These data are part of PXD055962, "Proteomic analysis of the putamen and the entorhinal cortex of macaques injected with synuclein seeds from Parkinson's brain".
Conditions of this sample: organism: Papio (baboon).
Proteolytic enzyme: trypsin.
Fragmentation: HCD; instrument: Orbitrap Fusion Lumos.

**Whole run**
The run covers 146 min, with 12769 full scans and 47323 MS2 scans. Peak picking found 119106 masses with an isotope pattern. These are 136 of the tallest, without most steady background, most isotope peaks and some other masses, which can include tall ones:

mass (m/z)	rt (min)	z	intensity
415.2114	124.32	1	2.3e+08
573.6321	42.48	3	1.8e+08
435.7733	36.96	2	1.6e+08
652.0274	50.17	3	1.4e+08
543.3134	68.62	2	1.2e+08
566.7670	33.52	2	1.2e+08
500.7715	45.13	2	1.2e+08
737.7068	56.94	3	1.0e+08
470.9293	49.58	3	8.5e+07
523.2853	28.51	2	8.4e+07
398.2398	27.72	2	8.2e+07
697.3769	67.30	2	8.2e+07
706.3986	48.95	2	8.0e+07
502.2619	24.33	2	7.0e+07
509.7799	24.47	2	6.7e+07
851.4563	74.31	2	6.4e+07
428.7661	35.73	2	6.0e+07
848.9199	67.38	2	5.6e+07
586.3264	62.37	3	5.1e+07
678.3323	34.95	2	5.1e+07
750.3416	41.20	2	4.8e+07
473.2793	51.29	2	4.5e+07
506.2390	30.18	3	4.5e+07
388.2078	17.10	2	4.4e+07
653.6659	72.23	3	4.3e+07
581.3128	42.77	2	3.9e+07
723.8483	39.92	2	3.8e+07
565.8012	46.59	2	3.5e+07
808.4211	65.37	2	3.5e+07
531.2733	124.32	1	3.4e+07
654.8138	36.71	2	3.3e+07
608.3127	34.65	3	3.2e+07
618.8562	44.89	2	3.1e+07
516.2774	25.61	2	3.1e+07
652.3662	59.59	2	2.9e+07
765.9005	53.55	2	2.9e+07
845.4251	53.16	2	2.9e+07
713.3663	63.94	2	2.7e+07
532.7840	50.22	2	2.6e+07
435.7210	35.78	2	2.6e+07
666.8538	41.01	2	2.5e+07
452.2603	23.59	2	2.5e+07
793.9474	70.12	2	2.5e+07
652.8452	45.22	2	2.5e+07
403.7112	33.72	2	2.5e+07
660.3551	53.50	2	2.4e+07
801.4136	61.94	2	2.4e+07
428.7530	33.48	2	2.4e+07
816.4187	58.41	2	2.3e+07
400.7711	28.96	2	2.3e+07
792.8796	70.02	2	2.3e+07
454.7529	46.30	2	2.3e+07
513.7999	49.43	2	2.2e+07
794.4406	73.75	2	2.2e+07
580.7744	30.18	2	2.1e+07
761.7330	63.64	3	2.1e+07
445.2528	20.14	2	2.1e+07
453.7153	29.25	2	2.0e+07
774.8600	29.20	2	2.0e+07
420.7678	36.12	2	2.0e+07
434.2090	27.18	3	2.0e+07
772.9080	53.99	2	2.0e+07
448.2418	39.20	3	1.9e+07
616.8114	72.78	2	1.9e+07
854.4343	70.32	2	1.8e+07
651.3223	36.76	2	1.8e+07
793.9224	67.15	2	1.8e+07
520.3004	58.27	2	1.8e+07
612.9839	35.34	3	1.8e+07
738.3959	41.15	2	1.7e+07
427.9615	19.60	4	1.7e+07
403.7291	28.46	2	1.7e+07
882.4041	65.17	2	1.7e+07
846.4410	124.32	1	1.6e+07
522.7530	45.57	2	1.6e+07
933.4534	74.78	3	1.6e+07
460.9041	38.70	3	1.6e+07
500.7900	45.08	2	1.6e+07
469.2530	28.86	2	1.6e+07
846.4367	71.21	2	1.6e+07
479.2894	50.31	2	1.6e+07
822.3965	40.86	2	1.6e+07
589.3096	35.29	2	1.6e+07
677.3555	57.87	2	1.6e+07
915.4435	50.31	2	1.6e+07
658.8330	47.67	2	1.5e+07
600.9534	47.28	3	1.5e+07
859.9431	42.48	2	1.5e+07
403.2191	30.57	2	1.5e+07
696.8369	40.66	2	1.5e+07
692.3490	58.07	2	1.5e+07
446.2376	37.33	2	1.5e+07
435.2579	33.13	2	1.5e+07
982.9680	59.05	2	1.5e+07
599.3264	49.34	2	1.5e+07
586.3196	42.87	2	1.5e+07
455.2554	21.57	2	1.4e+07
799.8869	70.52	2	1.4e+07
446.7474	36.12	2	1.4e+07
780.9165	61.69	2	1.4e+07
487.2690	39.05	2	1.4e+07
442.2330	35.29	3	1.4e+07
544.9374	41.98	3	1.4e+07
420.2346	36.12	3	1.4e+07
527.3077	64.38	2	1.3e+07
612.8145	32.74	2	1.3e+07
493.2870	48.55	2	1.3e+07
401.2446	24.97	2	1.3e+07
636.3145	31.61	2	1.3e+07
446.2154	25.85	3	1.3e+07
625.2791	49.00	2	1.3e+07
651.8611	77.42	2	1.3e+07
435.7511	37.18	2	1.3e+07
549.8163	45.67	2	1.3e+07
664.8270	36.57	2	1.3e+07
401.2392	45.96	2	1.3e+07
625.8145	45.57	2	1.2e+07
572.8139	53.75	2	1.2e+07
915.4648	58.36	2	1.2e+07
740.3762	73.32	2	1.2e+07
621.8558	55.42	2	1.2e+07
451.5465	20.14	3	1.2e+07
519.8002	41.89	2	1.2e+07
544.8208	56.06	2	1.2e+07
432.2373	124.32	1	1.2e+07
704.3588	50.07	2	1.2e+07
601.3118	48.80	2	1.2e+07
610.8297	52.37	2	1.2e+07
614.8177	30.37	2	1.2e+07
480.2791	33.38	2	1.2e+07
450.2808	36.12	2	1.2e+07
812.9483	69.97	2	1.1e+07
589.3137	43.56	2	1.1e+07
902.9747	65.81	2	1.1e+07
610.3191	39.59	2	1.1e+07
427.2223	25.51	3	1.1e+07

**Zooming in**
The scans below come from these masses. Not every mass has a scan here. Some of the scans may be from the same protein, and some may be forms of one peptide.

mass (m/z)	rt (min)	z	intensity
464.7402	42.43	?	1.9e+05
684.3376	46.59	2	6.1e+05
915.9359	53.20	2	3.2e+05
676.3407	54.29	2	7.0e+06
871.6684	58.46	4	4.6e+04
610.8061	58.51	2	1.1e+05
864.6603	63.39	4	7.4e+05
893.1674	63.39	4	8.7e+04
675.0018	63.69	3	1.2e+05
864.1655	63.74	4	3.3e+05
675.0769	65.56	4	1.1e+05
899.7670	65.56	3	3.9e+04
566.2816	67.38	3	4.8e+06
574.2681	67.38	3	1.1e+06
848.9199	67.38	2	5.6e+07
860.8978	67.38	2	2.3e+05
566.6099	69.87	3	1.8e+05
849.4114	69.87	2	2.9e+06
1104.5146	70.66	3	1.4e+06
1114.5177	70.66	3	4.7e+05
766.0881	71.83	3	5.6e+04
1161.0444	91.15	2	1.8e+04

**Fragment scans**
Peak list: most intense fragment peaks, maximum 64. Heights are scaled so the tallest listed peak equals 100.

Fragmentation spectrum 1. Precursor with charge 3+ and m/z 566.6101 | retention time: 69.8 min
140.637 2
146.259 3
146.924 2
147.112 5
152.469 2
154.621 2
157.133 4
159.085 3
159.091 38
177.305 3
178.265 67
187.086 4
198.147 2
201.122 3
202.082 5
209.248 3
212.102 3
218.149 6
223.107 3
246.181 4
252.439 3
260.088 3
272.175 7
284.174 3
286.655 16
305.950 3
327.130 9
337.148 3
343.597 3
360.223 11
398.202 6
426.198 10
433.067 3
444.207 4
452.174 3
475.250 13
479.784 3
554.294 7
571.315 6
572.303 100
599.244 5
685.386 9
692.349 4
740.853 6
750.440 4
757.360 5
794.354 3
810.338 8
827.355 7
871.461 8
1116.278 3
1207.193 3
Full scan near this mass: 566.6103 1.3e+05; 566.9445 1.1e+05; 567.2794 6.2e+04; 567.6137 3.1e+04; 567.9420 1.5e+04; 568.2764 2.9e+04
Proposed peptides:
* NSSYFVEWIPN(deam)NVK 0.95
Protein: Tubulin beta chain (TUBB4B, A0A2I3LVF9, Papio anubis)
Labelled peaks:
140.637 2 unassigned
146.259 3 unassigned
146.924 2 unassigned
147.112 5 y1
152.469 2 unassigned
154.621 2 unassigned
157.133 4 unassigned
159.085 3 unassigned
159.091 38 imm(W)
177.305 3 unassigned
178.265 67 unassigned
187.086 4 unassigned
198.147 2 unassigned
201.122 3 unassigned
202.082 5 b2
209.248 3 unassigned
212.102 3 unassigned
218.149 6 unassigned
223.107 3 unassigned
246.181 4 y2
252.439 3 unassigned
260.088 3 unassigned
272.175 7 unassigned
284.174 3 unassigned
286.655 16 y5^2
305.950 3 unassigned
327.130 9 internal PN(deam)N
337.148 3 unassigned
343.597 3 unassigned
360.223 11 y3
398.202 6 unassigned
426.198 10 internal PN(deam)NV
433.067 3 unassigned
444.207 4 unassigned
452.174 3 b4
475.250 13 y4
479.784 3 unassigned
554.294 7 unassigned
571.315 6 unassigned
572.303 100 y5
599.244 5 b5
685.386 9 y6
692.349 4 unassigned
740.853 6 unassigned
750.440 4 unassigned
757.360 5 unassigned
794.354 3 unassigned
810.338 8 unassigned
827.355 7 b7
871.461 8 y7
1116.278 3 unassigned
1207.193 3 unassigned

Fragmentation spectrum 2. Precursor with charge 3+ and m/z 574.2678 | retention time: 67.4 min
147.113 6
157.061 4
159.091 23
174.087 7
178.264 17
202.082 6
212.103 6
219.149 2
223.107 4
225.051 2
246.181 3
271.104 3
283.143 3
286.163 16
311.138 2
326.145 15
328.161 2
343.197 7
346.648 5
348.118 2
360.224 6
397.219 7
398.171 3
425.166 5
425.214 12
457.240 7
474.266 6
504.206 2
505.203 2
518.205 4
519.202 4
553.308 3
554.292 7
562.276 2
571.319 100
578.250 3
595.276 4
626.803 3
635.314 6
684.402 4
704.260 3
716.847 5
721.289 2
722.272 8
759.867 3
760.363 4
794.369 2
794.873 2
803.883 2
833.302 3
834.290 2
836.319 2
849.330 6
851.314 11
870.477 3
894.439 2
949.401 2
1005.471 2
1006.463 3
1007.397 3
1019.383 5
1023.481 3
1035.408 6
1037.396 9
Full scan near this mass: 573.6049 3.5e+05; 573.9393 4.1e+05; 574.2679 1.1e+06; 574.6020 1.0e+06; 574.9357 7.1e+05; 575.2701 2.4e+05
Relative to scan 1, this peptide measures about 22.97 Da heavier. Recurring here: that scan's b2, y1, y2 and y3.
Proposed peptides:
* NSSYFVEWIPNNVK + an aluminium ion in place of three protons (+23.958 Da) (site open) 0.90
Protein: Tubulin beta chain (TUBB4B, A0A2I3LVF9, Papio anubis)
Labelled peaks:
147.113 6 y1
157.061 4 unassigned
159.091 23 imm(W)
174.087 7 a2
178.264 17 unassigned
202.082 6 b2
212.103 6 internal PN
219.149 2 unassigned
223.107 4 unassigned
225.051 2 unassigned
246.181 3 y2
271.104 3 b3-H2O
283.143 3 internal YF-CO
286.163 16 y5^2
311.138 2 internal YF
326.145 15 internal PNN
328.161 2 internal NNV
343.197 7 y3-NH3
346.648 5 unassigned
348.118 2 unassigned
360.224 6 y3
397.219 7 unassigned
398.171 3 internal SYF
425.166 5 unassigned
425.214 12 internal PNNV
457.240 7 y4-NH3
474.266 6 y4
504.206 2 unassigned
505.203 2 unassigned
518.205 4 unassigned
519.202 4 unassigned
553.308 3 unassigned
554.292 7 y5-NH3
562.276 2 unassigned
571.319 100 y5
578.250 3 unassigned
595.276 4 unassigned
626.803 3 y10-NH3^2
635.314 6 y10^2
684.402 4 y6
704.260 3 unassigned
716.847 5 y11^2
721.289 2 unassigned
722.272 8 unassigned
759.867 3 unassigned
760.363 4 y12^2
794.369 2 unassigned
794.873 2 y13-H2O^2
803.883 2 y13^2
833.302 3 b7-H2O
834.290 2 b7-NH3
836.319 2 unassigned
849.330 6 unassigned
851.314 11 b7
870.477 3 y7
894.439 2 unassigned
949.401 2 unassigned
1005.471 2 y8-H2O
1006.463 3 y8-NH3
1007.397 3 unassigned
1019.383 5 b8-H2O
1023.481 3 y8
1035.408 6 unassigned
1037.396 9 b8

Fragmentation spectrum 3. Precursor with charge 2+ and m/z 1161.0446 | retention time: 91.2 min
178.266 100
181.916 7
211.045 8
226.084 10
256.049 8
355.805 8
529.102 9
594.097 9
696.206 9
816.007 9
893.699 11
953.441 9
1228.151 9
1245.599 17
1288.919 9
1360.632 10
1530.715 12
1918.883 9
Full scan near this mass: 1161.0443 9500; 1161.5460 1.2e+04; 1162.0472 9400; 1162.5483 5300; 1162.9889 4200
Proposed peptides:
* EDQFSALGLDPC(pam)LLEDELDK 0.35
* none of these 0.65
Protein: Transporter (SLC6A17, A0A096N2L2, Papio anubis), if the peptide is right
Labelled peaks:
178.266 100 unassigned
181.916 7 unassigned
211.045 8 unassigned
226.084 10 unassigned
256.049 8 unassigned
355.805 8 unassigned
529.102 9 unassigned
594.097 9 unassigned
696.206 9 unassigned
816.007 9 unassigned
893.699 11 unassigned
953.441 9 unassigned
1228.151 9 unassigned
1245.599 17 y10
1288.919 9 unassigned
1360.632 10 y11
1530.715 12 y13
1918.883 9 unassigned

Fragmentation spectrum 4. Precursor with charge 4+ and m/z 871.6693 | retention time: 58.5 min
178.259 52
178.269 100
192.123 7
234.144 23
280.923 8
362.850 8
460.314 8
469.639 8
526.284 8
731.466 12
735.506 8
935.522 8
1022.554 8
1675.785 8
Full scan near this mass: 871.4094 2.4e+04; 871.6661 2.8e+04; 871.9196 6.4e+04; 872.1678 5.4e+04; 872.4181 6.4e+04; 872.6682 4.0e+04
Proposed peptides:
* KEAESC(cam)DWLQ(deam)GFQLTHSLGGGTGSGM(ox)GTLLLSK with an M+1 precursor 0.30
* KEAESC(cam)DWLQGFQ(deam)LTHSLGGGTGSGM(ox)GTLLLSK with an M+1 precursor 0.30
* none of these 0.40
Protein: a variant or close relative of Tubulin beta chain (TUBB4B, A0A2I3LVF9, Papio anubis), if the peptide is right
Labelled peaks (top candidate):
178.259 52 unassigned
178.269 100 unassigned
192.123 7 unassigned
234.144 23 y2
280.923 8 unassigned
362.850 8 unassigned
460.314 8 y4
469.639 8 unassigned
526.284 8 unassigned
731.466 12 y7
735.506 8 unassigned
935.522 8 y9
1022.554 8 y10
1675.785 8 unassigned

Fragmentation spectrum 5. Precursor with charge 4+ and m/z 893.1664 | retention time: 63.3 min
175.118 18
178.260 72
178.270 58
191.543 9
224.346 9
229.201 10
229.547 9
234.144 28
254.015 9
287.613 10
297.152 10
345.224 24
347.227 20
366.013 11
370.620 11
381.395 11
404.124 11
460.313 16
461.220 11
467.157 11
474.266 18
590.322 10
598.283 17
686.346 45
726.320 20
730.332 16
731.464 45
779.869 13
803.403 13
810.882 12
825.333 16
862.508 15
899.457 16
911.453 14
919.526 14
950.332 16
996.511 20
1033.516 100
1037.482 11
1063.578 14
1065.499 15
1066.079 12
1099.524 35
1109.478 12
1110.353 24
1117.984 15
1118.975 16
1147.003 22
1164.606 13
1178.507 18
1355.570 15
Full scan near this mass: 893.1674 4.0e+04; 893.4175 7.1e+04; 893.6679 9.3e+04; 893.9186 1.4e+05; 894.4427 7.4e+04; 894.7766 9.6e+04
Proposed peptides:
* KE(me)C(cam)ENC(cam)DC(cam)LQGFQLTHSLGGGTGSGMGTLLISK 0.10
* KEC(cam)E(me)NC(cam)DC(cam)LQGFQLTHSLGGGTGSGMGTLLISK 0.10
* KEC(cam)ENC(cam)D(me)C(cam)LQGFQLTHSLGGGTGSGMGTLLISK 0.10
* K(me)EC(cam)ENC(cam)DC(cam)LQGFQLTHSLGGGTGSGMGTLLISK 0.05
* none of these 0.65
Same sequence; the site is what is uncertain.
Protein: a variant or close relative of Tubulin beta chain (TUBB4B, A0A2I3LVF9, Papio anubis), if the peptide is right
Labelled peaks (top candidate):
175.118 18 unassigned
178.260 72 unassigned
178.270 58 unassigned
191.543 9 unassigned
224.346 9 unassigned
229.201 10 unassigned
229.547 9 unassigned
234.144 28 y2
254.015 9 unassigned
287.613 10 unassigned
297.152 10 unassigned
345.224 24 unassigned
347.227 20 y3
366.013 11 unassigned
370.620 11 unassigned
381.395 11 unassigned
404.124 11 internal C(cam)EN
460.313 16 y4
461.220 11 unassigned
467.157 11 b7-NH3^2
474.266 18 unassigned
590.322 10 unassigned
598.283 17 unassigned
686.346 45 unassigned
726.320 20 unassigned
730.332 16 unassigned
731.464 45 y7
779.869 13 unassigned
803.403 13 unassigned
810.882 12 unassigned
825.333 16 unassigned
862.508 15 y8
899.457 16 unassigned
911.453 14 unassigned
919.526 14 y9
950.332 16 b7
996.511 20 unassigned
1033.516 100 unassigned
1037.482 11 unassigned
1063.578 14 y11
1065.499 15 unassigned
1066.079 12 unassigned
1099.524 35 unassigned
1109.478 12 b18-NH3^2
1110.353 24 b8
1117.984 15 b18^2
1118.975 16 unassigned
1147.003 22 unassigned
1164.606 13 unassigned
1178.507 18 unassigned
1355.570 15 unassigned

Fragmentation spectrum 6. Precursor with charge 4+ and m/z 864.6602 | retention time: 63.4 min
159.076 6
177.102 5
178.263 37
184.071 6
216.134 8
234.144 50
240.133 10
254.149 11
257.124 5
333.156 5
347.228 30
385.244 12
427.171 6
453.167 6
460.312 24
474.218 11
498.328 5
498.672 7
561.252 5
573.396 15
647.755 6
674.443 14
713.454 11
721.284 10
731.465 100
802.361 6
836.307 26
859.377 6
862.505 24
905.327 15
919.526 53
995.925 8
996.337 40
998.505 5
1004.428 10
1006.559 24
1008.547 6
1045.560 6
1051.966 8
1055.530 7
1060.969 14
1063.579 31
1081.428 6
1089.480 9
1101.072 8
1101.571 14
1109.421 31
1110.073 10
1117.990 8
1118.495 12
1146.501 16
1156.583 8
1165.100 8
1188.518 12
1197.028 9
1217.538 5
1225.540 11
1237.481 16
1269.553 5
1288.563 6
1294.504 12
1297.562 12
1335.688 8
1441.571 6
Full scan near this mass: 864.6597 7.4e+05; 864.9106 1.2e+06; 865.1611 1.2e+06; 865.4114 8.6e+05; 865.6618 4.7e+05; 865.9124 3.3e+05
Proposed peptides:
* KESESC(cam)DC(cam)LQGFQLTHSLGGGTGSGMGTLLISK 0.99
Protein: a variant or close relative of Tubulin beta chain (TUBB4B, A0A2I3LVF9, Papio anubis)
Labelled peaks:
159.076 6 internal GT
177.102 5 unassigned
178.263 37 unassigned
184.071 6 unassigned
216.134 8 y2-H2O
234.144 50 y2
240.133 10 b2-H2O
254.149 11 unassigned
257.124 5 unassigned
333.156 5 internal QGF
347.228 30 y3
385.244 12 internal GTLL
427.171 6 unassigned
453.167 6 unassigned
460.312 24 y4
474.218 11 b4
498.328 5 unassigned
498.672 7 b8^2
561.252 5 b5
573.396 15 y5
647.755 6 b11^2
674.443 14 y6
713.454 11 y7-H2O
721.284 10 b6
731.465 100 y7
802.361 6 unassigned
836.307 26 b7
859.377 6 unassigned
862.505 24 y8
905.327 15 unassigned
919.526 53 y9
995.925 8 unassigned
996.337 40 b8
998.505 5 unassigned
1004.428 10 b17^2
1006.559 24 y10
1008.547 6 unassigned
1045.560 6 y11-H2O
1051.966 8 b18-H2O^2
1055.530 7 unassigned
1060.969 14 b18^2
1063.579 31 y11
1081.428 6 a9
1089.480 9 b19^2
1101.072 8 y23-H2O^2
1101.571 14 y23-NH3^2
1109.421 31 b9
1110.073 10 y23^2
1117.990 8 b20^2
1118.495 12 b20^2 isotope
1146.501 16 b21^2
1156.583 8 unassigned
1165.100 8 y24-H2O^2
1188.518 12 b22-NH3^2
1197.028 9 b22^2
1217.538 5 unassigned
1225.540 11 b23^2
1237.481 16 b10
1269.553 5 unassigned
1288.563 6 b25-H2O^2
1294.504 12 b11
1297.562 12 b25^2
1335.688 8 y15
1441.571 6 b12

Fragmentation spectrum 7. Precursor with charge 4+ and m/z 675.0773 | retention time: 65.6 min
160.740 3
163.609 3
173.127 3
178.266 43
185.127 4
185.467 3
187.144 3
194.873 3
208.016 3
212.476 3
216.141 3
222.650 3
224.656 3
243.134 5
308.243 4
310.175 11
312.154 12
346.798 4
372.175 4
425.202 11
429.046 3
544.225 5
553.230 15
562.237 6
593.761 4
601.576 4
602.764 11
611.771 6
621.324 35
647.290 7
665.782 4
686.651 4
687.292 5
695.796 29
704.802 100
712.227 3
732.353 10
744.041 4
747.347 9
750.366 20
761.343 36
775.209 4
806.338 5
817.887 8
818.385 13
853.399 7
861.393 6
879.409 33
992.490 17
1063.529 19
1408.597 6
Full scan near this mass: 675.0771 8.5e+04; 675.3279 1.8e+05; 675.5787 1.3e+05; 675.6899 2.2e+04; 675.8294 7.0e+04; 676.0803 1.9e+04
Proposed peptides:
* EHSSEHVTESVADLLALEEPVDYK 0.99
Protein: Transporter (SLC6A17, A0A096N2L2, Papio anubis)
Labelled peaks:
160.740 3 unassigned
163.609 3 unassigned
173.127 3 unassigned
178.266 43 unassigned
185.127 4 internal LA
185.467 3 unassigned
187.144 3 unassigned
194.873 3 unassigned
208.016 3 unassigned
212.476 3 unassigned
216.141 3 unassigned
222.650 3 unassigned
224.656 3 unassigned
243.134 5 internal LE
308.243 4 unassigned
310.175 11 y2
312.154 12 internal PVD
346.798 4 unassigned
372.175 4 internal LEE
425.202 11 y3
429.046 3 unassigned
544.225 5 unassigned
553.230 15 b10-H2O^2
562.237 6 b10^2
593.761 4 unassigned
601.576 4 unassigned
602.764 11 b11-H2O^2
611.771 6 b11^2
621.324 35 y5
647.290 7 b12^2
665.782 4 unassigned
686.651 4 unassigned
687.292 5 unassigned
695.796 29 b13-H2O^2
704.802 100 b13^2
712.227 3 unassigned
732.353 10 y6-H2O
744.041 4 unassigned
747.347 9 unassigned
750.366 20 y6
761.343 36 b14^2
775.209 4 unassigned
806.338 5 b7
817.887 8 b15^2
818.385 13 b15^2 isotope
853.399 7 b16^2
861.393 6 y7-H2O
879.409 33 y7
992.490 17 y8
1063.529 19 y9
1408.597 6 b13

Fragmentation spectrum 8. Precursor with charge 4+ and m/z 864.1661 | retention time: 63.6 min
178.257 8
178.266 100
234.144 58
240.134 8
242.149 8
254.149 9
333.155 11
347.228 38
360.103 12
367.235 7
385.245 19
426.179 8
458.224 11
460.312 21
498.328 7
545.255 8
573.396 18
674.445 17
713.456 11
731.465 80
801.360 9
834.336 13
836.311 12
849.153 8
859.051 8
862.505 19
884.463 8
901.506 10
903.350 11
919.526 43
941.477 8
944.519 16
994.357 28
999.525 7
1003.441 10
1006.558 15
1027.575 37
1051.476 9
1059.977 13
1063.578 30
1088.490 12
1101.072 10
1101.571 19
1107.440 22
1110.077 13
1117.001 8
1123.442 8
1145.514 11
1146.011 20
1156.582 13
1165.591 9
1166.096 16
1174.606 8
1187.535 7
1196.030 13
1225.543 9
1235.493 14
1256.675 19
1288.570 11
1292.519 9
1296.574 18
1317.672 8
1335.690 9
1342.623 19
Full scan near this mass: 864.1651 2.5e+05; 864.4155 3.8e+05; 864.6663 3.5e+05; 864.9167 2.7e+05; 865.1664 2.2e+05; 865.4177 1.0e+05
Proposed peptides:
* KEAESC(pam)DC(cam)LQGFQLTHSLGGGTGSGMGTLLISK 0.35
* KEAESC(pam)DC(cam)LQGFQLTHSLGGGTGSGMGTLLLSK 0.35
* none of these 0.30
The I/L forms fit the peaks equally well.
Protein: Tubulin beta chain (TUBB4B, A0A2I3LVF9, Papio anubis), if the peptide is right
Labelled peaks (top candidate):
178.257 8 unassigned
178.266 100 unassigned
234.144 58 y2
240.134 8 b2-H2O
242.149 8 internal LQ
254.149 9 unassigned
333.155 11 internal QGF
347.228 38 y3
360.103 12 unassigned
367.235 7 unassigned
385.245 19 internal GTLL
426.179 8 unassigned
458.224 11 b4
460.312 21 y4
498.328 7 unassigned
545.255 8 b5
573.396 18 y5
674.445 17 y6
713.456 11 y7-H2O
731.465 80 y7
801.360 9 unassigned
834.336 13 b7
836.311 12 unassigned
849.153 8 unassigned
859.051 8 unassigned
862.505 19 y8
884.463 8 unassigned
901.506 10 unassigned
903.350 11 unassigned
919.526 43 y9
941.477 8 unassigned
944.519 16 unassigned
994.357 28 b8
999.525 7 y21-NH3^2
1003.441 10 b17^2
1006.558 15 y10
1027.575 37 unassigned
1051.476 9 b18-NH3^2
1059.977 13 b18^2
1063.578 30 y11
1088.490 12 b19^2
1101.072 10 y23-H2O^2
1101.571 19 y23-NH3^2
1107.440 22 b9
1110.077 13 y23^2
1117.001 8 b20^2
1123.442 8 unassigned
1145.514 11 b21^2
1146.011 20 b21^2 isotope
1156.582 13 unassigned
1165.591 9 y24-NH3^2
1166.096 16 y24-NH3^2 isotope
1174.606 8 unassigned
1187.535 7 unassigned
1196.030 13 b22^2
1225.543 9 unassigned
1235.493 14 b10
1256.675 19 unassigned
1288.570 11 unassigned
1292.519 9 b11
1296.574 18 b25^2
1317.672 8 y15-H2O
1335.690 9 y15
1342.623 19 unassigned

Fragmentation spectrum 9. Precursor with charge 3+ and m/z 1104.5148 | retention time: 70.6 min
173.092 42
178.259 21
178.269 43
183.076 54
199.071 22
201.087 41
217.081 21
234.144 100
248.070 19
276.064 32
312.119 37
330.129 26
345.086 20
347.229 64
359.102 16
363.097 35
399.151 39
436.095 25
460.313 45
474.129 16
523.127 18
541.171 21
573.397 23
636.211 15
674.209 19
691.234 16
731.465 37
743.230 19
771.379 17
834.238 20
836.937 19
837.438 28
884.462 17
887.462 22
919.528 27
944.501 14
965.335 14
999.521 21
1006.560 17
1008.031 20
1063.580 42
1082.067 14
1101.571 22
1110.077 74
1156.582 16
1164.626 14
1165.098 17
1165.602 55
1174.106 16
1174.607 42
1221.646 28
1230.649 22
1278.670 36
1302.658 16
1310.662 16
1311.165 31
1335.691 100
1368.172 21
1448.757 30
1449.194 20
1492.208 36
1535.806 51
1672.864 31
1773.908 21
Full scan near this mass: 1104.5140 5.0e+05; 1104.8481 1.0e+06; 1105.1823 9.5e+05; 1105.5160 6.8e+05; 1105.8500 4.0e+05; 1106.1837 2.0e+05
Proposed peptides:
* EAESC(cam)DC(cam)LQGFQLTHSLGGGTGSGMGTLLISK 0.70
* EAESC(cam)DC(cam)LQGFQLTHSLGGGTGSGMGTLLLSK 0.30
The I/L forms fit the peaks equally well.
Protein: Tubulin beta chain (TUBB4B, A0A2I3LVF9, Papio anubis)
Labelled peaks (top candidate):
173.092 42 a2
178.259 21 unassigned
178.269 43 unassigned
183.076 54 b2-H2O
199.071 22 internal ES-H2O
201.087 41 b2
217.081 21 internal ES
234.144 100 y2
248.070 19 internal SC(cam)
276.064 32 internal C(cam)D
312.119 37 b3-H2O
330.129 26 b3
345.086 20 internal SC(cam)D-H2O
347.229 64 y3
359.102 16 unassigned
363.097 35 internal SC(cam)D
399.151 39 b4-H2O
436.095 25 internal C(cam)DC(cam)
460.313 45 y4
474.129 16 unassigned
523.127 18 internal SC(cam)DC(cam)
541.171 21 unassigned
573.397 23 y5
636.211 15 unassigned
674.209 19 b6-H2O
691.234 16 unassigned
731.465 37 y7
743.230 19 unassigned
771.379 17 unassigned
834.238 20 b7-H2O
836.937 19 y18^2
837.438 28 y18^2 isotope
884.462 17 unassigned
887.462 22 y19^2
919.528 27 y9
944.501 14 unassigned
965.335 14 b8
999.521 21 y21-NH3^2
1006.560 17 y10
1008.031 20 y21^2
1063.580 42 y11
1082.067 14 unassigned
1101.571 22 y23-NH3^2
1110.077 74 y23^2
1156.582 16 unassigned
1164.626 14 y12
1165.098 17 y24-H2O^2
1165.602 55 y24-NH3^2
1174.106 16 y24^2
1174.607 42 y24^2 isotope
1221.646 28 y13
1230.649 22 y25^2
1278.670 36 y14
1302.658 16 unassigned
1310.662 16 y26^2
1311.165 31 y26^2 isotope
1335.691 100 y15
1368.172 21 y27^2
1448.757 30 unassigned
1449.194 20 unassigned
1492.208 36 unassigned
1535.806 51 y17
1672.864 31 y18
1773.908 21 y19

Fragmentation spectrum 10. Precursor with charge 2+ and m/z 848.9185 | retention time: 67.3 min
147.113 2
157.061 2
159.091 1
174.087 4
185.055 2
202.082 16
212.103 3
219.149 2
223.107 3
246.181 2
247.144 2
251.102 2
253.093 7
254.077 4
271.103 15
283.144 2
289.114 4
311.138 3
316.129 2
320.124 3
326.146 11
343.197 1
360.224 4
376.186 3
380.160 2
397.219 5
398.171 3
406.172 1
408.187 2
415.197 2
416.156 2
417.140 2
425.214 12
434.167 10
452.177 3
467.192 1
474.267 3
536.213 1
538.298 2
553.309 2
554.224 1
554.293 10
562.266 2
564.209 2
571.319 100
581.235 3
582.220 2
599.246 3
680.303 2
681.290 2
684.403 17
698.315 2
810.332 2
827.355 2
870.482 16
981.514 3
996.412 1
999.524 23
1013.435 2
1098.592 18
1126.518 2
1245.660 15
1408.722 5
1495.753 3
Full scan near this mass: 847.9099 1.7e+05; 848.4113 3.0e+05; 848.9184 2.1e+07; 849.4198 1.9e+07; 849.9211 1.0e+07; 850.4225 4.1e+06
Relative to scan 1, this peptide measures about 0.99 Da lighter. The peaks in common include that scan's b2, b4, b5, b7, y1, y2 and y3. Shifted by that mass: scan 1's y4 to 474.27, y5 to 571.32, y6 to 684.40, y7 to 870.48.
Proposed peptides:
* NSSYFVEWIPNNVK 0.99
Protein: Tubulin beta chain (TUBB4B, A0A2I3LVF9, Papio anubis)
Labelled peaks:
147.113 2 y1
157.061 2 unassigned
159.091 1 imm(W)
174.087 4 a2
185.055 2 b2-NH3
202.082 16 b2
212.103 3 internal PN
219.149 2 internal FV-CO
223.107 3 internal SY-CO
246.181 2 y2
247.144 2 internal FV
251.102 2 internal SY
253.093 7 unassigned
254.077 4 unassigned
271.103 15 b3-H2O
283.144 2 internal YF-CO
289.114 4 b3
311.138 3 internal YF
316.129 2 internal EW
320.124 3 unassigned
326.146 11 internal PNN
343.197 1 y3-NH3
360.224 4 y3
376.186 3 internal FVE
380.160 2 internal SYF-H2O
397.219 5 unassigned
398.171 3 internal SYF
406.172 1 unassigned
408.187 2 unassigned
415.197 2 internal VEW
416.156 2 unassigned
417.140 2 unassigned
425.214 12 internal PNNV
434.167 10 b4-H2O
452.177 3 b4
467.192 1 unassigned
474.267 3 y4
536.213 1 unassigned
538.298 2 unassigned
553.309 2 unassigned
554.224 1 unassigned
554.293 10 y5-NH3
562.266 2 internal FVEW
564.209 2 unassigned
571.319 100 y5
581.235 3 b5-H2O
582.220 2 b5-NH3
599.246 3 b5
680.303 2 b6-H2O
681.290 2 b6-NH3
684.403 17 y6
698.315 2 b6
810.332 2 b7-NH3
827.355 2 b7
870.482 16 y7
981.514 3 y8-H2O
996.412 1 b8-NH3
999.524 23 y8
1013.435 2 b8
1098.592 18 y9
1126.518 2 b9
1245.660 15 y10
1408.722 5 y11
1495.753 3 y12

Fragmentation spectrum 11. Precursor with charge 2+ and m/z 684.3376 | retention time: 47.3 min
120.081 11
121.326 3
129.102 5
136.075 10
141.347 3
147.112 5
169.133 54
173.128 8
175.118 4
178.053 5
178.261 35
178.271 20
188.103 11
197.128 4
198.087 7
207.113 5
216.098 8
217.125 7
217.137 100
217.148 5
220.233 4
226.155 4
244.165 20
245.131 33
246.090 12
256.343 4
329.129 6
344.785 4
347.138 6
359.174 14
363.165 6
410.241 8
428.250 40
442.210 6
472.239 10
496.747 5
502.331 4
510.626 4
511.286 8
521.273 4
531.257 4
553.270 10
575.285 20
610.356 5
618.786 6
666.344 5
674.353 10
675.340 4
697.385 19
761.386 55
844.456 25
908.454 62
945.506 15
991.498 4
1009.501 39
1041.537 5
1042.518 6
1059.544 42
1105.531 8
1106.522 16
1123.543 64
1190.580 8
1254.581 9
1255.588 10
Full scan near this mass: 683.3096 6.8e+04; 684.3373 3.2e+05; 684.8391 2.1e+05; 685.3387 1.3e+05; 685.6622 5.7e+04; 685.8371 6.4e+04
Proposed peptides:
* IMNTFSVM(ox)PSPK 0.99
Protein: a variant or close relative of Tubulin beta chain (TUBB4B, A0A2I3LVF9, Papio anubis)
Labelled peaks:
120.081 11 imm(F)
121.326 3 unassigned
129.102 5 y1-H2O
136.075 10 unassigned
141.347 3 unassigned
147.112 5 y1
169.133 54 unassigned
173.128 8 unassigned
175.118 4 unassigned
178.053 5 unassigned
178.261 35 unassigned
178.271 20 unassigned
188.103 11 internal NT-CO
197.128 4 unassigned
198.087 7 internal NT-H2O
207.113 5 unassigned
216.098 8 internal NT
217.125 7 unassigned
217.137 100 a2
217.148 5 unassigned
220.233 4 unassigned
226.155 4 y2-H2O
244.165 20 y2
245.131 33 b2
246.090 12 internal MN
256.343 4 unassigned
329.129 6 internal MNT-H2O
344.785 4 unassigned
347.138 6 internal MNT
359.174 14 b3
363.165 6 internal NTF
410.241 8 y4-H2O
428.250 40 y4
442.210 6 b4-H2O
472.239 10 unassigned
496.747 5 unassigned
502.331 4 unassigned
510.626 4 unassigned
511.286 8 y5-CH4SO
521.273 4 unassigned
531.257 4 unassigned
553.270 10 y10-H2O^2
575.285 20 y5
610.356 5 y6-CH4SO
618.786 6 y11-H2O^2
666.344 5 unassigned
674.353 10 y6
675.340 4 unassigned
697.385 19 y7-CH4SO
761.386 55 y7
844.456 25 y8-CH4SO
908.454 62 y8
945.506 15 y9-CH4SO
991.498 4 y9-H2O
1009.501 39 y9
1041.537 5 unassigned
1042.518 6 unassigned
1059.544 42 y10-CH4SO
1105.531 8 y10-H2O
1106.522 16 unassigned
1123.543 64 y10
1190.580 8 y11-CH4SO
1254.581 9 y11
1255.588 10 y11 isotope

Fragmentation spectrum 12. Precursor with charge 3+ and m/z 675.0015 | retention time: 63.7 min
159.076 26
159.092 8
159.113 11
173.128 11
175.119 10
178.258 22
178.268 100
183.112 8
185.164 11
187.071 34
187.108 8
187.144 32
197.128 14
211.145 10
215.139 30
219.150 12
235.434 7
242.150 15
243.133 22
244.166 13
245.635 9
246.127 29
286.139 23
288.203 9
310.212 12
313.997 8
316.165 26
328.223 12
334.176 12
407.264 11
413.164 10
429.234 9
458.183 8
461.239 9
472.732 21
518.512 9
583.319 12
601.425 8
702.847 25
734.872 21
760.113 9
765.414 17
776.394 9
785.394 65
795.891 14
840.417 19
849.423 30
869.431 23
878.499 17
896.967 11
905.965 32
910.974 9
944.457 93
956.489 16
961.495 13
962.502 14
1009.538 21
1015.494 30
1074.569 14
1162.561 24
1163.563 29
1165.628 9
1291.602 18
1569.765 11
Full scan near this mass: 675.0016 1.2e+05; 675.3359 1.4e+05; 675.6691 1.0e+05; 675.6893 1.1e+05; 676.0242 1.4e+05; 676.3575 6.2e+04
Proposed peptides:
* GEVFSVLEFAPSNHSFQK 0.90
Protein: (E3-independent) E2 ubiquitin-conjugating enzyme (UBE2O, A0A096NT37, Papio anubis)
Labelled peaks:
159.076 26 a2
159.092 8 unassigned
159.113 11 unassigned
173.128 11 unassigned
175.119 10 unassigned
178.258 22 unassigned
178.268 100 unassigned
183.112 8 unassigned
185.164 11 unassigned
187.071 34 b2
187.108 8 unassigned
187.144 32 unassigned
197.128 14 unassigned
211.145 10 unassigned
215.139 30 unassigned
219.150 12 unassigned
235.434 7 unassigned
242.150 15 unassigned
243.133 22 unassigned
244.166 13 unassigned
245.635 9 unassigned
246.127 29 unassigned
286.139 23 b3
288.203 9 unassigned
310.212 12 unassigned
313.997 8 unassigned
316.165 26 internal FAP
328.223 12 unassigned
334.176 12 internal VFS
407.264 11 unassigned
413.164 10 unassigned
429.234 9 internal SVLE
458.183 8 unassigned
461.239 9 internal LEFA
472.732 21 y8^2
518.512 9 unassigned
583.319 12 unassigned
601.425 8 unassigned
702.847 25 y12^2
734.872 21 unassigned
760.113 9 unassigned
765.414 17 unassigned
776.394 9 unassigned
785.394 65 unassigned
795.891 14 y14^2
840.417 19 unassigned
849.423 30 unassigned
869.431 23 y15^2
878.499 17 unassigned
896.967 11 unassigned
905.965 32 unassigned
910.974 9 unassigned
944.457 93 y8
956.489 16 unassigned
961.495 13 unassigned
962.502 14 unassigned
1009.538 21 unassigned
1015.494 30 y9
1074.569 14 unassigned
1162.561 24 y10
1163.563 29 y10 isotope
1165.628 9 unassigned
1291.602 18 y11
1569.765 11 unassigned

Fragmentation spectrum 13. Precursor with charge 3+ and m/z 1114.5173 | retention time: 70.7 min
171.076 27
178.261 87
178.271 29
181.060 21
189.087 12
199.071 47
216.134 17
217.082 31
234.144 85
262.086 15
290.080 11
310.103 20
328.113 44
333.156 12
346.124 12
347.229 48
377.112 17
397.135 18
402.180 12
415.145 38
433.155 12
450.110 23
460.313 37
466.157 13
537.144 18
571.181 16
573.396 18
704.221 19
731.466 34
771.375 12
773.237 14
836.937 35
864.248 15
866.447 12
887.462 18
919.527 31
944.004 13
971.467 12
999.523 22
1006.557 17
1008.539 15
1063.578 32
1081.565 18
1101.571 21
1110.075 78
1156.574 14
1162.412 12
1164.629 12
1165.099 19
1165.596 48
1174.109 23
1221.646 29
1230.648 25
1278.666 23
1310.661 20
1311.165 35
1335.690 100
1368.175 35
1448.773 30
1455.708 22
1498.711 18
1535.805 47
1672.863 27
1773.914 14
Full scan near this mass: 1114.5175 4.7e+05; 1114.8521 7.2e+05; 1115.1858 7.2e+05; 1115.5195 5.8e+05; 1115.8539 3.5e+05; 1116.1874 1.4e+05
Against scan 6, the neutral mass is about 114.08 Da lighter. Shared peaks include that scan's y4, y5, y7, y9, y10, y11, y15 and y23^2.
Proposed peptides:
* ESESC(pam)DC(cam)LQGFQLTHSLGGGTGSGMGTLLISK 0.90
Protein: a variant or close relative of Tubulin beta chain (TUBB4B, A0A2I3LVF9, Papio anubis)
Labelled peaks:
171.076 27 unassigned
178.261 87 unassigned
178.271 29 unassigned
181.060 21 unassigned
189.087 12 a2
199.071 47 b2-H2O
216.134 17 y2-H2O
217.082 31 b2
234.144 85 y2
262.086 15 internal SC(pam)
290.080 11 internal C(pam)D
310.103 20 unassigned
328.113 44 b3-H2O
333.156 12 internal QGF
346.124 12 b3
347.229 48 y3
377.112 17 internal SC(pam)D
397.135 18 unassigned
402.180 12 internal C(cam)LQ
415.145 38 b4-H2O
433.155 12 b4
450.110 23 internal C(pam)DC(cam)
460.313 37 y4
466.157 13 unassigned
537.144 18 internal SC(pam)DC(cam)
571.181 16 unassigned
573.396 18 y5
704.221 19 b6-H2O
731.466 34 y7
771.375 12 unassigned
773.237 14 unassigned
836.937 35 y18^2
864.248 15 b7-H2O
866.447 12 unassigned
887.462 18 y19^2
919.527 31 y9
944.004 13 y20^2
971.467 12 unassigned
999.523 22 y21-NH3^2
1006.557 17 y10
1008.539 15 unassigned
1063.578 32 y11
1081.565 18 y22^2
1101.571 21 y23-NH3^2
1110.075 78 y23^2
1156.574 14 unassigned
1162.412 12 b10-H2O
1164.629 12 y12
1165.099 19 y24-H2O^2
1165.596 48 y24-NH3^2
1174.109 23 y24^2
1221.646 29 y13
1230.648 25 y25^2
1278.666 23 y14
1310.661 20 y26^2
1311.165 35 y26^2 isotope
1335.690 100 y15
1368.175 35 y27^2
1448.773 30 y16
1455.708 22 unassigned
1498.711 18 y29^2
1535.805 47 y17
1672.863 27 y18
1773.914 14 y19

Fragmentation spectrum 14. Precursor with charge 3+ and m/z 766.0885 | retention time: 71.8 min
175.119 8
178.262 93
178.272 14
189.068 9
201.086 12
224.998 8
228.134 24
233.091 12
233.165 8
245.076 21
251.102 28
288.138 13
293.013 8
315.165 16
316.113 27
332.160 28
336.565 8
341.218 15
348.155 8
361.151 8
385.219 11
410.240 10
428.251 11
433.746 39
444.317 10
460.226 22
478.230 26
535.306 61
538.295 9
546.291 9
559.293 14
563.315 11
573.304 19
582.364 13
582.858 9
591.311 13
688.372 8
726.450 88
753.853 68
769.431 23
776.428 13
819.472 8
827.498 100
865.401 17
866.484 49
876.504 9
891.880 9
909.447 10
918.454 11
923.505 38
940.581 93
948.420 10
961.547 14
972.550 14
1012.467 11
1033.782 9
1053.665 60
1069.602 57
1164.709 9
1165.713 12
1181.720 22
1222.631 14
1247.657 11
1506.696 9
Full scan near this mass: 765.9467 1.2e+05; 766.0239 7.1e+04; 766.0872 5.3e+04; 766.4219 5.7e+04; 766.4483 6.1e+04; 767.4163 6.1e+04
Proposed peptides:
* GVVGPGPAAIAALGGGGAGPPLVGGGGGR 0.90
Protein: Oxysterol-binding protein (OSBP, A0A096NE56, Papio anubis)
Labelled peaks:
175.119 8 y1
178.262 93 unassigned
178.272 14 unassigned
189.068 9 unassigned
201.086 12 unassigned
224.998 8 unassigned
228.134 24 unassigned
233.091 12 unassigned
233.165 8 unassigned
245.076 21 unassigned
251.102 28 unassigned
288.138 13 unassigned
293.013 8 unassigned
315.165 16 unassigned
316.113 27 unassigned
332.160 28 unassigned
336.565 8 unassigned
341.218 15 unassigned
348.155 8 unassigned
361.151 8 unassigned
385.219 11 y9^2
410.240 10 b5
428.251 11 unassigned
433.746 39 y10^2
444.317 10 unassigned
460.226 22 y6
478.230 26 unassigned
535.306 61 unassigned
538.295 9 unassigned
546.291 9 unassigned
559.293 14 y7
563.315 11 unassigned
573.304 19 unassigned
582.364 13 unassigned
582.858 9 unassigned
591.311 13 unassigned
688.372 8 b9-H2O
726.450 88 unassigned
753.853 68 unassigned
769.431 23 y9
776.428 13 unassigned
819.472 8 b10
827.498 100 unassigned
865.401 17 unassigned
866.484 49 y10
876.504 9 unassigned
891.880 9 unassigned
909.447 10 unassigned
918.454 11 unassigned
923.505 38 y11
940.581 93 unassigned
948.420 10 unassigned
961.547 14 b12
972.550 14 unassigned
1012.467 11 unassigned
1033.782 9 unassigned
1053.665 60 unassigned
1069.602 57 unassigned
1164.709 9 unassigned
1165.713 12 unassigned
1181.720 22 unassigned
1222.631 14 y16
1247.657 11 unassigned
1506.696 9 unassigned
Looks chimeric with: YSVQLLTPANLLAK (2+, m/z 765.95): 251.10 b2 | 444.32 y4 | 478.23 b4 | 591.31 b5 | 726.45 y7 | 827.50 y8 | 940.58 y9 | 1053.67 y10 | 1181.72 y11

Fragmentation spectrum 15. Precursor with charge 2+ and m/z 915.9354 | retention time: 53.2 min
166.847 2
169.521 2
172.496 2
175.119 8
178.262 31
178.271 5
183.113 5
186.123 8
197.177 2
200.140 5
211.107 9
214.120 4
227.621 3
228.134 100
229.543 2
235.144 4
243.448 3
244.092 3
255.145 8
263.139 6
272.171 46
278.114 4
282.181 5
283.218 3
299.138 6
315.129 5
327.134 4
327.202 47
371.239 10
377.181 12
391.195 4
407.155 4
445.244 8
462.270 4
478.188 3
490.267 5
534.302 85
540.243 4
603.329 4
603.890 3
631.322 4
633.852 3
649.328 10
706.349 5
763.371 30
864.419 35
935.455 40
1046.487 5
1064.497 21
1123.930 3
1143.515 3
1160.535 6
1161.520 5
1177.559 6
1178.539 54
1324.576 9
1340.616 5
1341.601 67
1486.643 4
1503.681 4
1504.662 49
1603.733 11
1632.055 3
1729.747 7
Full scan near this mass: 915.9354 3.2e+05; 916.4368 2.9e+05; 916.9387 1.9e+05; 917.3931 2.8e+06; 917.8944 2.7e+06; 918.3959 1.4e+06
Proposed peptides:
* INVYYNEATGGN(deam)YVPR 0.99
Protein: a variant or close relative of Tubulin beta chain (TUBB4B, A0A2I3LVF9, Papio anubis)
Labelled peaks:
166.847 2 unassigned
169.521 2 unassigned
172.496 2 unassigned
175.119 8 y1
178.262 31 unassigned
178.271 5 unassigned
183.113 5 unassigned
186.123 8 internal NV-CO
197.177 2 unassigned
200.140 5 a2
211.107 9 b2-NH3
214.120 4 internal NV
227.621 3 unassigned
228.134 100 b2
229.543 2 unassigned
235.144 4 internal VY-CO
243.448 3 unassigned
244.092 3 internal NE
255.145 8 y2-NH3
263.139 6 internal VY
272.171 46 y2
278.114 4 internal YN
282.181 5 unassigned
283.218 3 unassigned
299.138 6 internal YY-CO
315.129 5 internal NEA
327.134 4 internal YY
327.202 47 b3
371.239 10 y3
377.181 12 internal NVY
391.195 4 unassigned
407.155 4 internal YNE
445.244 8 unassigned
462.270 4 a4
478.188 3 unassigned
490.267 5 b4
534.302 85 y4
540.243 4 internal NVYY
603.329 4 unassigned
603.890 3 unassigned
631.322 4 unassigned
633.852 3 unassigned
649.328 10 y5
706.349 5 y6
763.371 30 y7
864.419 35 y8
935.455 40 y9
1046.487 5 y10-H2O
1064.497 21 y10
1123.930 3 unassigned
1143.515 3 unassigned
1160.535 6 y11-H2O
1161.520 5 y11-NH3
1177.559 6 unassigned
1178.539 54 y11
1324.576 9 y12-NH3
1340.616 5 unassigned
1341.601 67 y12
1486.643 4 y13-H2O
1503.681 4 unassigned
1504.662 49 y13
1603.733 11 y14
1632.055 3 unassigned
1729.747 7 unassigned

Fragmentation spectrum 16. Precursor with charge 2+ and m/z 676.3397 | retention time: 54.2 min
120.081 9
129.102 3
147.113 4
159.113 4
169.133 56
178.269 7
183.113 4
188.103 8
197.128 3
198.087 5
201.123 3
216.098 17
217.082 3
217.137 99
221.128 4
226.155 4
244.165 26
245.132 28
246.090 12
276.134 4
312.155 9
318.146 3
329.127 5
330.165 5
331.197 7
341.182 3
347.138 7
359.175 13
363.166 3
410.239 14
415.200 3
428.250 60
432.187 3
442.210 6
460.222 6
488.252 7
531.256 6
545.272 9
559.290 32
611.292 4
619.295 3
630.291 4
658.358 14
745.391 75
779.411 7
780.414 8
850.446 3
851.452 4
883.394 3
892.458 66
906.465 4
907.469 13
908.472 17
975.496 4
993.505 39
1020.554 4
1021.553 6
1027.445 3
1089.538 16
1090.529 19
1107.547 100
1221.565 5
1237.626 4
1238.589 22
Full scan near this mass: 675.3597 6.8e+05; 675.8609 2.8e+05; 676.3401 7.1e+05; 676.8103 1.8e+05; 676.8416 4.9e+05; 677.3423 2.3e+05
Against scan 11, this peptide measures about 16.00 Da lighter. The peaks in common include that scan's b2, b3, y1, y2 and y4. Moved by the same mass: scan 11's y5 to 559.29, y6 to 658.36, y7 to 745.39, y8 to 892.46, y9 to 993.51.
Proposed peptides:
* IMNTFSVMPSPK 0.99
Protein: a variant or close relative of Tubulin beta chain (TUBB4B, A0A2I3LVF9, Papio anubis)
Labelled peaks:
120.081 9 imm(F)
129.102 3 y1-H2O
147.113 4 y1
159.113 4 unassigned
169.133 56 unassigned
178.269 7 unassigned
183.113 4 unassigned
188.103 8 internal NT-CO
197.128 3 unassigned
198.087 5 internal NT-H2O
201.123 3 unassigned
216.098 17 internal NT
217.082 3 unassigned
217.137 99 a2
221.128 4 unassigned
226.155 4 y2-H2O
244.165 26 y2
245.132 28 b2
246.090 12 internal MN
276.134 4 unassigned
312.155 9 unassigned
318.146 3 internal SVM
329.127 5 internal MNT-H2O
330.165 5 unassigned
331.197 7 y3
341.182 3 unassigned
347.138 7 internal MNT
359.175 13 b3
363.166 3 internal NTF
410.239 14 y4-H2O
415.200 3 internal SVMP
428.250 60 y4
432.187 3 unassigned
442.210 6 b4-H2O
460.222 6 b4
488.252 7 y9-H2O^2
531.256 6 unassigned
545.272 9 y10-H2O^2
559.290 32 y5
611.292 4 unassigned
619.295 3 unassigned
630.291 4 unassigned
658.358 14 y6
745.391 75 y7
779.411 7 unassigned
780.414 8 unassigned
850.446 3 unassigned
851.452 4 unassigned
883.394 3 unassigned
892.458 66 y8
906.465 4 unassigned
907.469 13 unassigned
908.472 17 unassigned
975.496 4 y9-H2O
993.505 39 y9
1020.554 4 unassigned
1021.553 6 unassigned
1027.445 3 unassigned
1089.538 16 y10-H2O
1090.529 19 y10-NH3
1107.547 100 y10
1221.565 5 y11-NH3
1237.626 4 unassigned
1238.589 22 y11

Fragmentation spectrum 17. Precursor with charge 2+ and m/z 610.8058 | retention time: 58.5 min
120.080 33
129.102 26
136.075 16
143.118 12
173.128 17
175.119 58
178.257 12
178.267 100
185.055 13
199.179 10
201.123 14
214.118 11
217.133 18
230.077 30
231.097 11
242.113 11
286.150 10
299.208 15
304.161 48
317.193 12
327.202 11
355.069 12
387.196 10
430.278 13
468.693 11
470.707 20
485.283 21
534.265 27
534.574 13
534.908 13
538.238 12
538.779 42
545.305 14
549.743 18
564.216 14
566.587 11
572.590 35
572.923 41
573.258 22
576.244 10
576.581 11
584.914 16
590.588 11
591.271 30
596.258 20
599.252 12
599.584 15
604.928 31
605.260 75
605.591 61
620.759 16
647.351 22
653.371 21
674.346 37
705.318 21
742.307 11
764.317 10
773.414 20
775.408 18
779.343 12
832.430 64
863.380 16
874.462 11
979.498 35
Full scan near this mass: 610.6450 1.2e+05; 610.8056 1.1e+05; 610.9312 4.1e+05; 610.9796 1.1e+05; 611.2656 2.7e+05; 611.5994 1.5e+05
Proposed peptides:
* SGPFGQIFRPD 0.50
* SGPFGQLFRPD 0.50
The I/L forms fit the peaks equally well.
Protein: Tubulin beta chain (TUBB4B, A0A2I3LVF9, Papio anubis)
Labelled peaks (top candidate):
120.080 33 imm(F)
129.102 26 unassigned
136.075 16 unassigned
143.118 12 unassigned
173.128 17 unassigned
175.119 58 unassigned
178.257 12 unassigned
178.267 100 unassigned
185.055 13 unassigned
199.179 10 unassigned
201.123 14 unassigned
214.118 11 a3
217.133 18 unassigned
230.077 30 unassigned
231.097 11 y2
242.113 11 b3
286.150 10 unassigned
299.208 15 unassigned
304.161 48 unassigned
317.193 12 unassigned
327.202 11 unassigned
355.069 12 unassigned
387.196 10 y3
430.278 13 unassigned
468.693 11 unassigned
470.707 20 unassigned
485.283 21 unassigned
534.265 27 y4
534.574 13 unassigned
534.908 13 unassigned
538.238 12 unassigned
538.779 42 y9^2
545.305 14 unassigned
549.743 18 unassigned
564.216 14 unassigned
566.587 11 unassigned
572.590 35 unassigned
572.923 41 unassigned
573.258 22 unassigned
576.244 10 unassigned
576.581 11 unassigned
584.914 16 unassigned
590.588 11 unassigned
591.271 30 unassigned
596.258 20 unassigned
599.252 12 unassigned
599.584 15 unassigned
604.928 31 unassigned
605.260 75 unassigned
605.591 61 unassigned
620.759 16 unassigned
647.351 22 y5
653.371 21 unassigned
674.346 37 unassigned
705.318 21 unassigned
742.307 11 unassigned
764.317 10 unassigned
773.414 20 unassigned
775.408 18 y6
779.343 12 unassigned
832.430 64 y7
863.380 16 unassigned
874.462 11 unassigned
979.498 35 y8

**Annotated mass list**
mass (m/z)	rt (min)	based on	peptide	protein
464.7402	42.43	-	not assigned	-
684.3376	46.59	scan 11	IMNTFSVM(ox)PSPK	a variant or close relative of TUBB4B
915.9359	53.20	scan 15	INVYYNEATGGN(deam)YVPR	a variant or close relative of TUBB4B
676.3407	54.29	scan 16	IMNTFSVMPSPK	a variant or close relative of TUBB4B
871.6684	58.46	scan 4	KEAESC(cam)DWLQ(deam)GFQLTHSLGGGTGSGM(ox)GTLLLSK with an M+1 precursor (only a guess)	a variant or close relative of TUBB4B, if the peptide is right
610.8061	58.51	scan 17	SGPFGQIFRPD (I or L uncertain)	TUBB4B
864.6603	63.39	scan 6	KESESC(cam)DC(cam)LQGFQLTHSLGGGTGSGMGTLLISK	a variant or close relative of TUBB4B
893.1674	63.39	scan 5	KE(me)C(cam)ENC(cam)DC(cam)LQGFQLTHSLGGGTGSGMGTLLISK (only a guess)	a variant or close relative of TUBB4B, if the peptide is right
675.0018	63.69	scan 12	GEVFSVLEFAPSNHSFQK	UBE2O
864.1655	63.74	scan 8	KEAESC(pam)DC(cam)LQGFQLTHSLGGGTGSGMGTLLISK (only a guess)	TUBB4B, if the peptide is right
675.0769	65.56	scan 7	EHSSEHVTESVADLLALEEPVDYK	SLC6A17
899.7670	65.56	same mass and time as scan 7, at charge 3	EHSSEHVTESVADLLALEEPVDYK	SLC6A17
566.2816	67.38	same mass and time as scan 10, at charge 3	NSSYFVEWIPNNVK	TUBB4B
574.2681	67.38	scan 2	NSSYFVEWIPNNVK plus an aluminium ion in place of three protons (+23.958 Da), site not determined	TUBB4B
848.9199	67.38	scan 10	NSSYFVEWIPNNVK	TUBB4B
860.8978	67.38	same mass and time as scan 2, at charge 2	NSSYFVEWIPNNVK with an aluminium ion in place of three protons (+23.958 Da); the site is not settled	TUBB4B
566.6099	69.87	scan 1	NSSYFVEWIPN(deam)NVK	TUBB4B
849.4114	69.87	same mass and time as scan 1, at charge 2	NSSYFVEWIPN(deam)NVK	TUBB4B
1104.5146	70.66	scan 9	EAESC(cam)DC(cam)LQGFQLTHSLGGGTGSGMGTLLISK (I or L uncertain)	TUBB4B
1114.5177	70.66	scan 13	ESESC(pam)DC(cam)LQGFQLTHSLGGGTGSGMGTLLISK	a variant or close relative of TUBB4B
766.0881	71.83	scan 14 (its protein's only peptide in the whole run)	GVVGPGPAAIAALGGGGAGPPLVGGGGGR	OSBP (rests on one peptide)
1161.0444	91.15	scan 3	EDQFSALGLDPC(pam)LLEDELDK (only a guess)	SLC6A17, if the peptide is right

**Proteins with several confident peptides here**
- Scans 1, 2, 6, 9, 10, 11, 13, 15, 16 and 17: 7 peptides of Tubulin beta chain (TUBB4B, A0A2I3LVF9, Papio anubis) or of its close relatives. Scans 4, 5 and 8 may belong here too.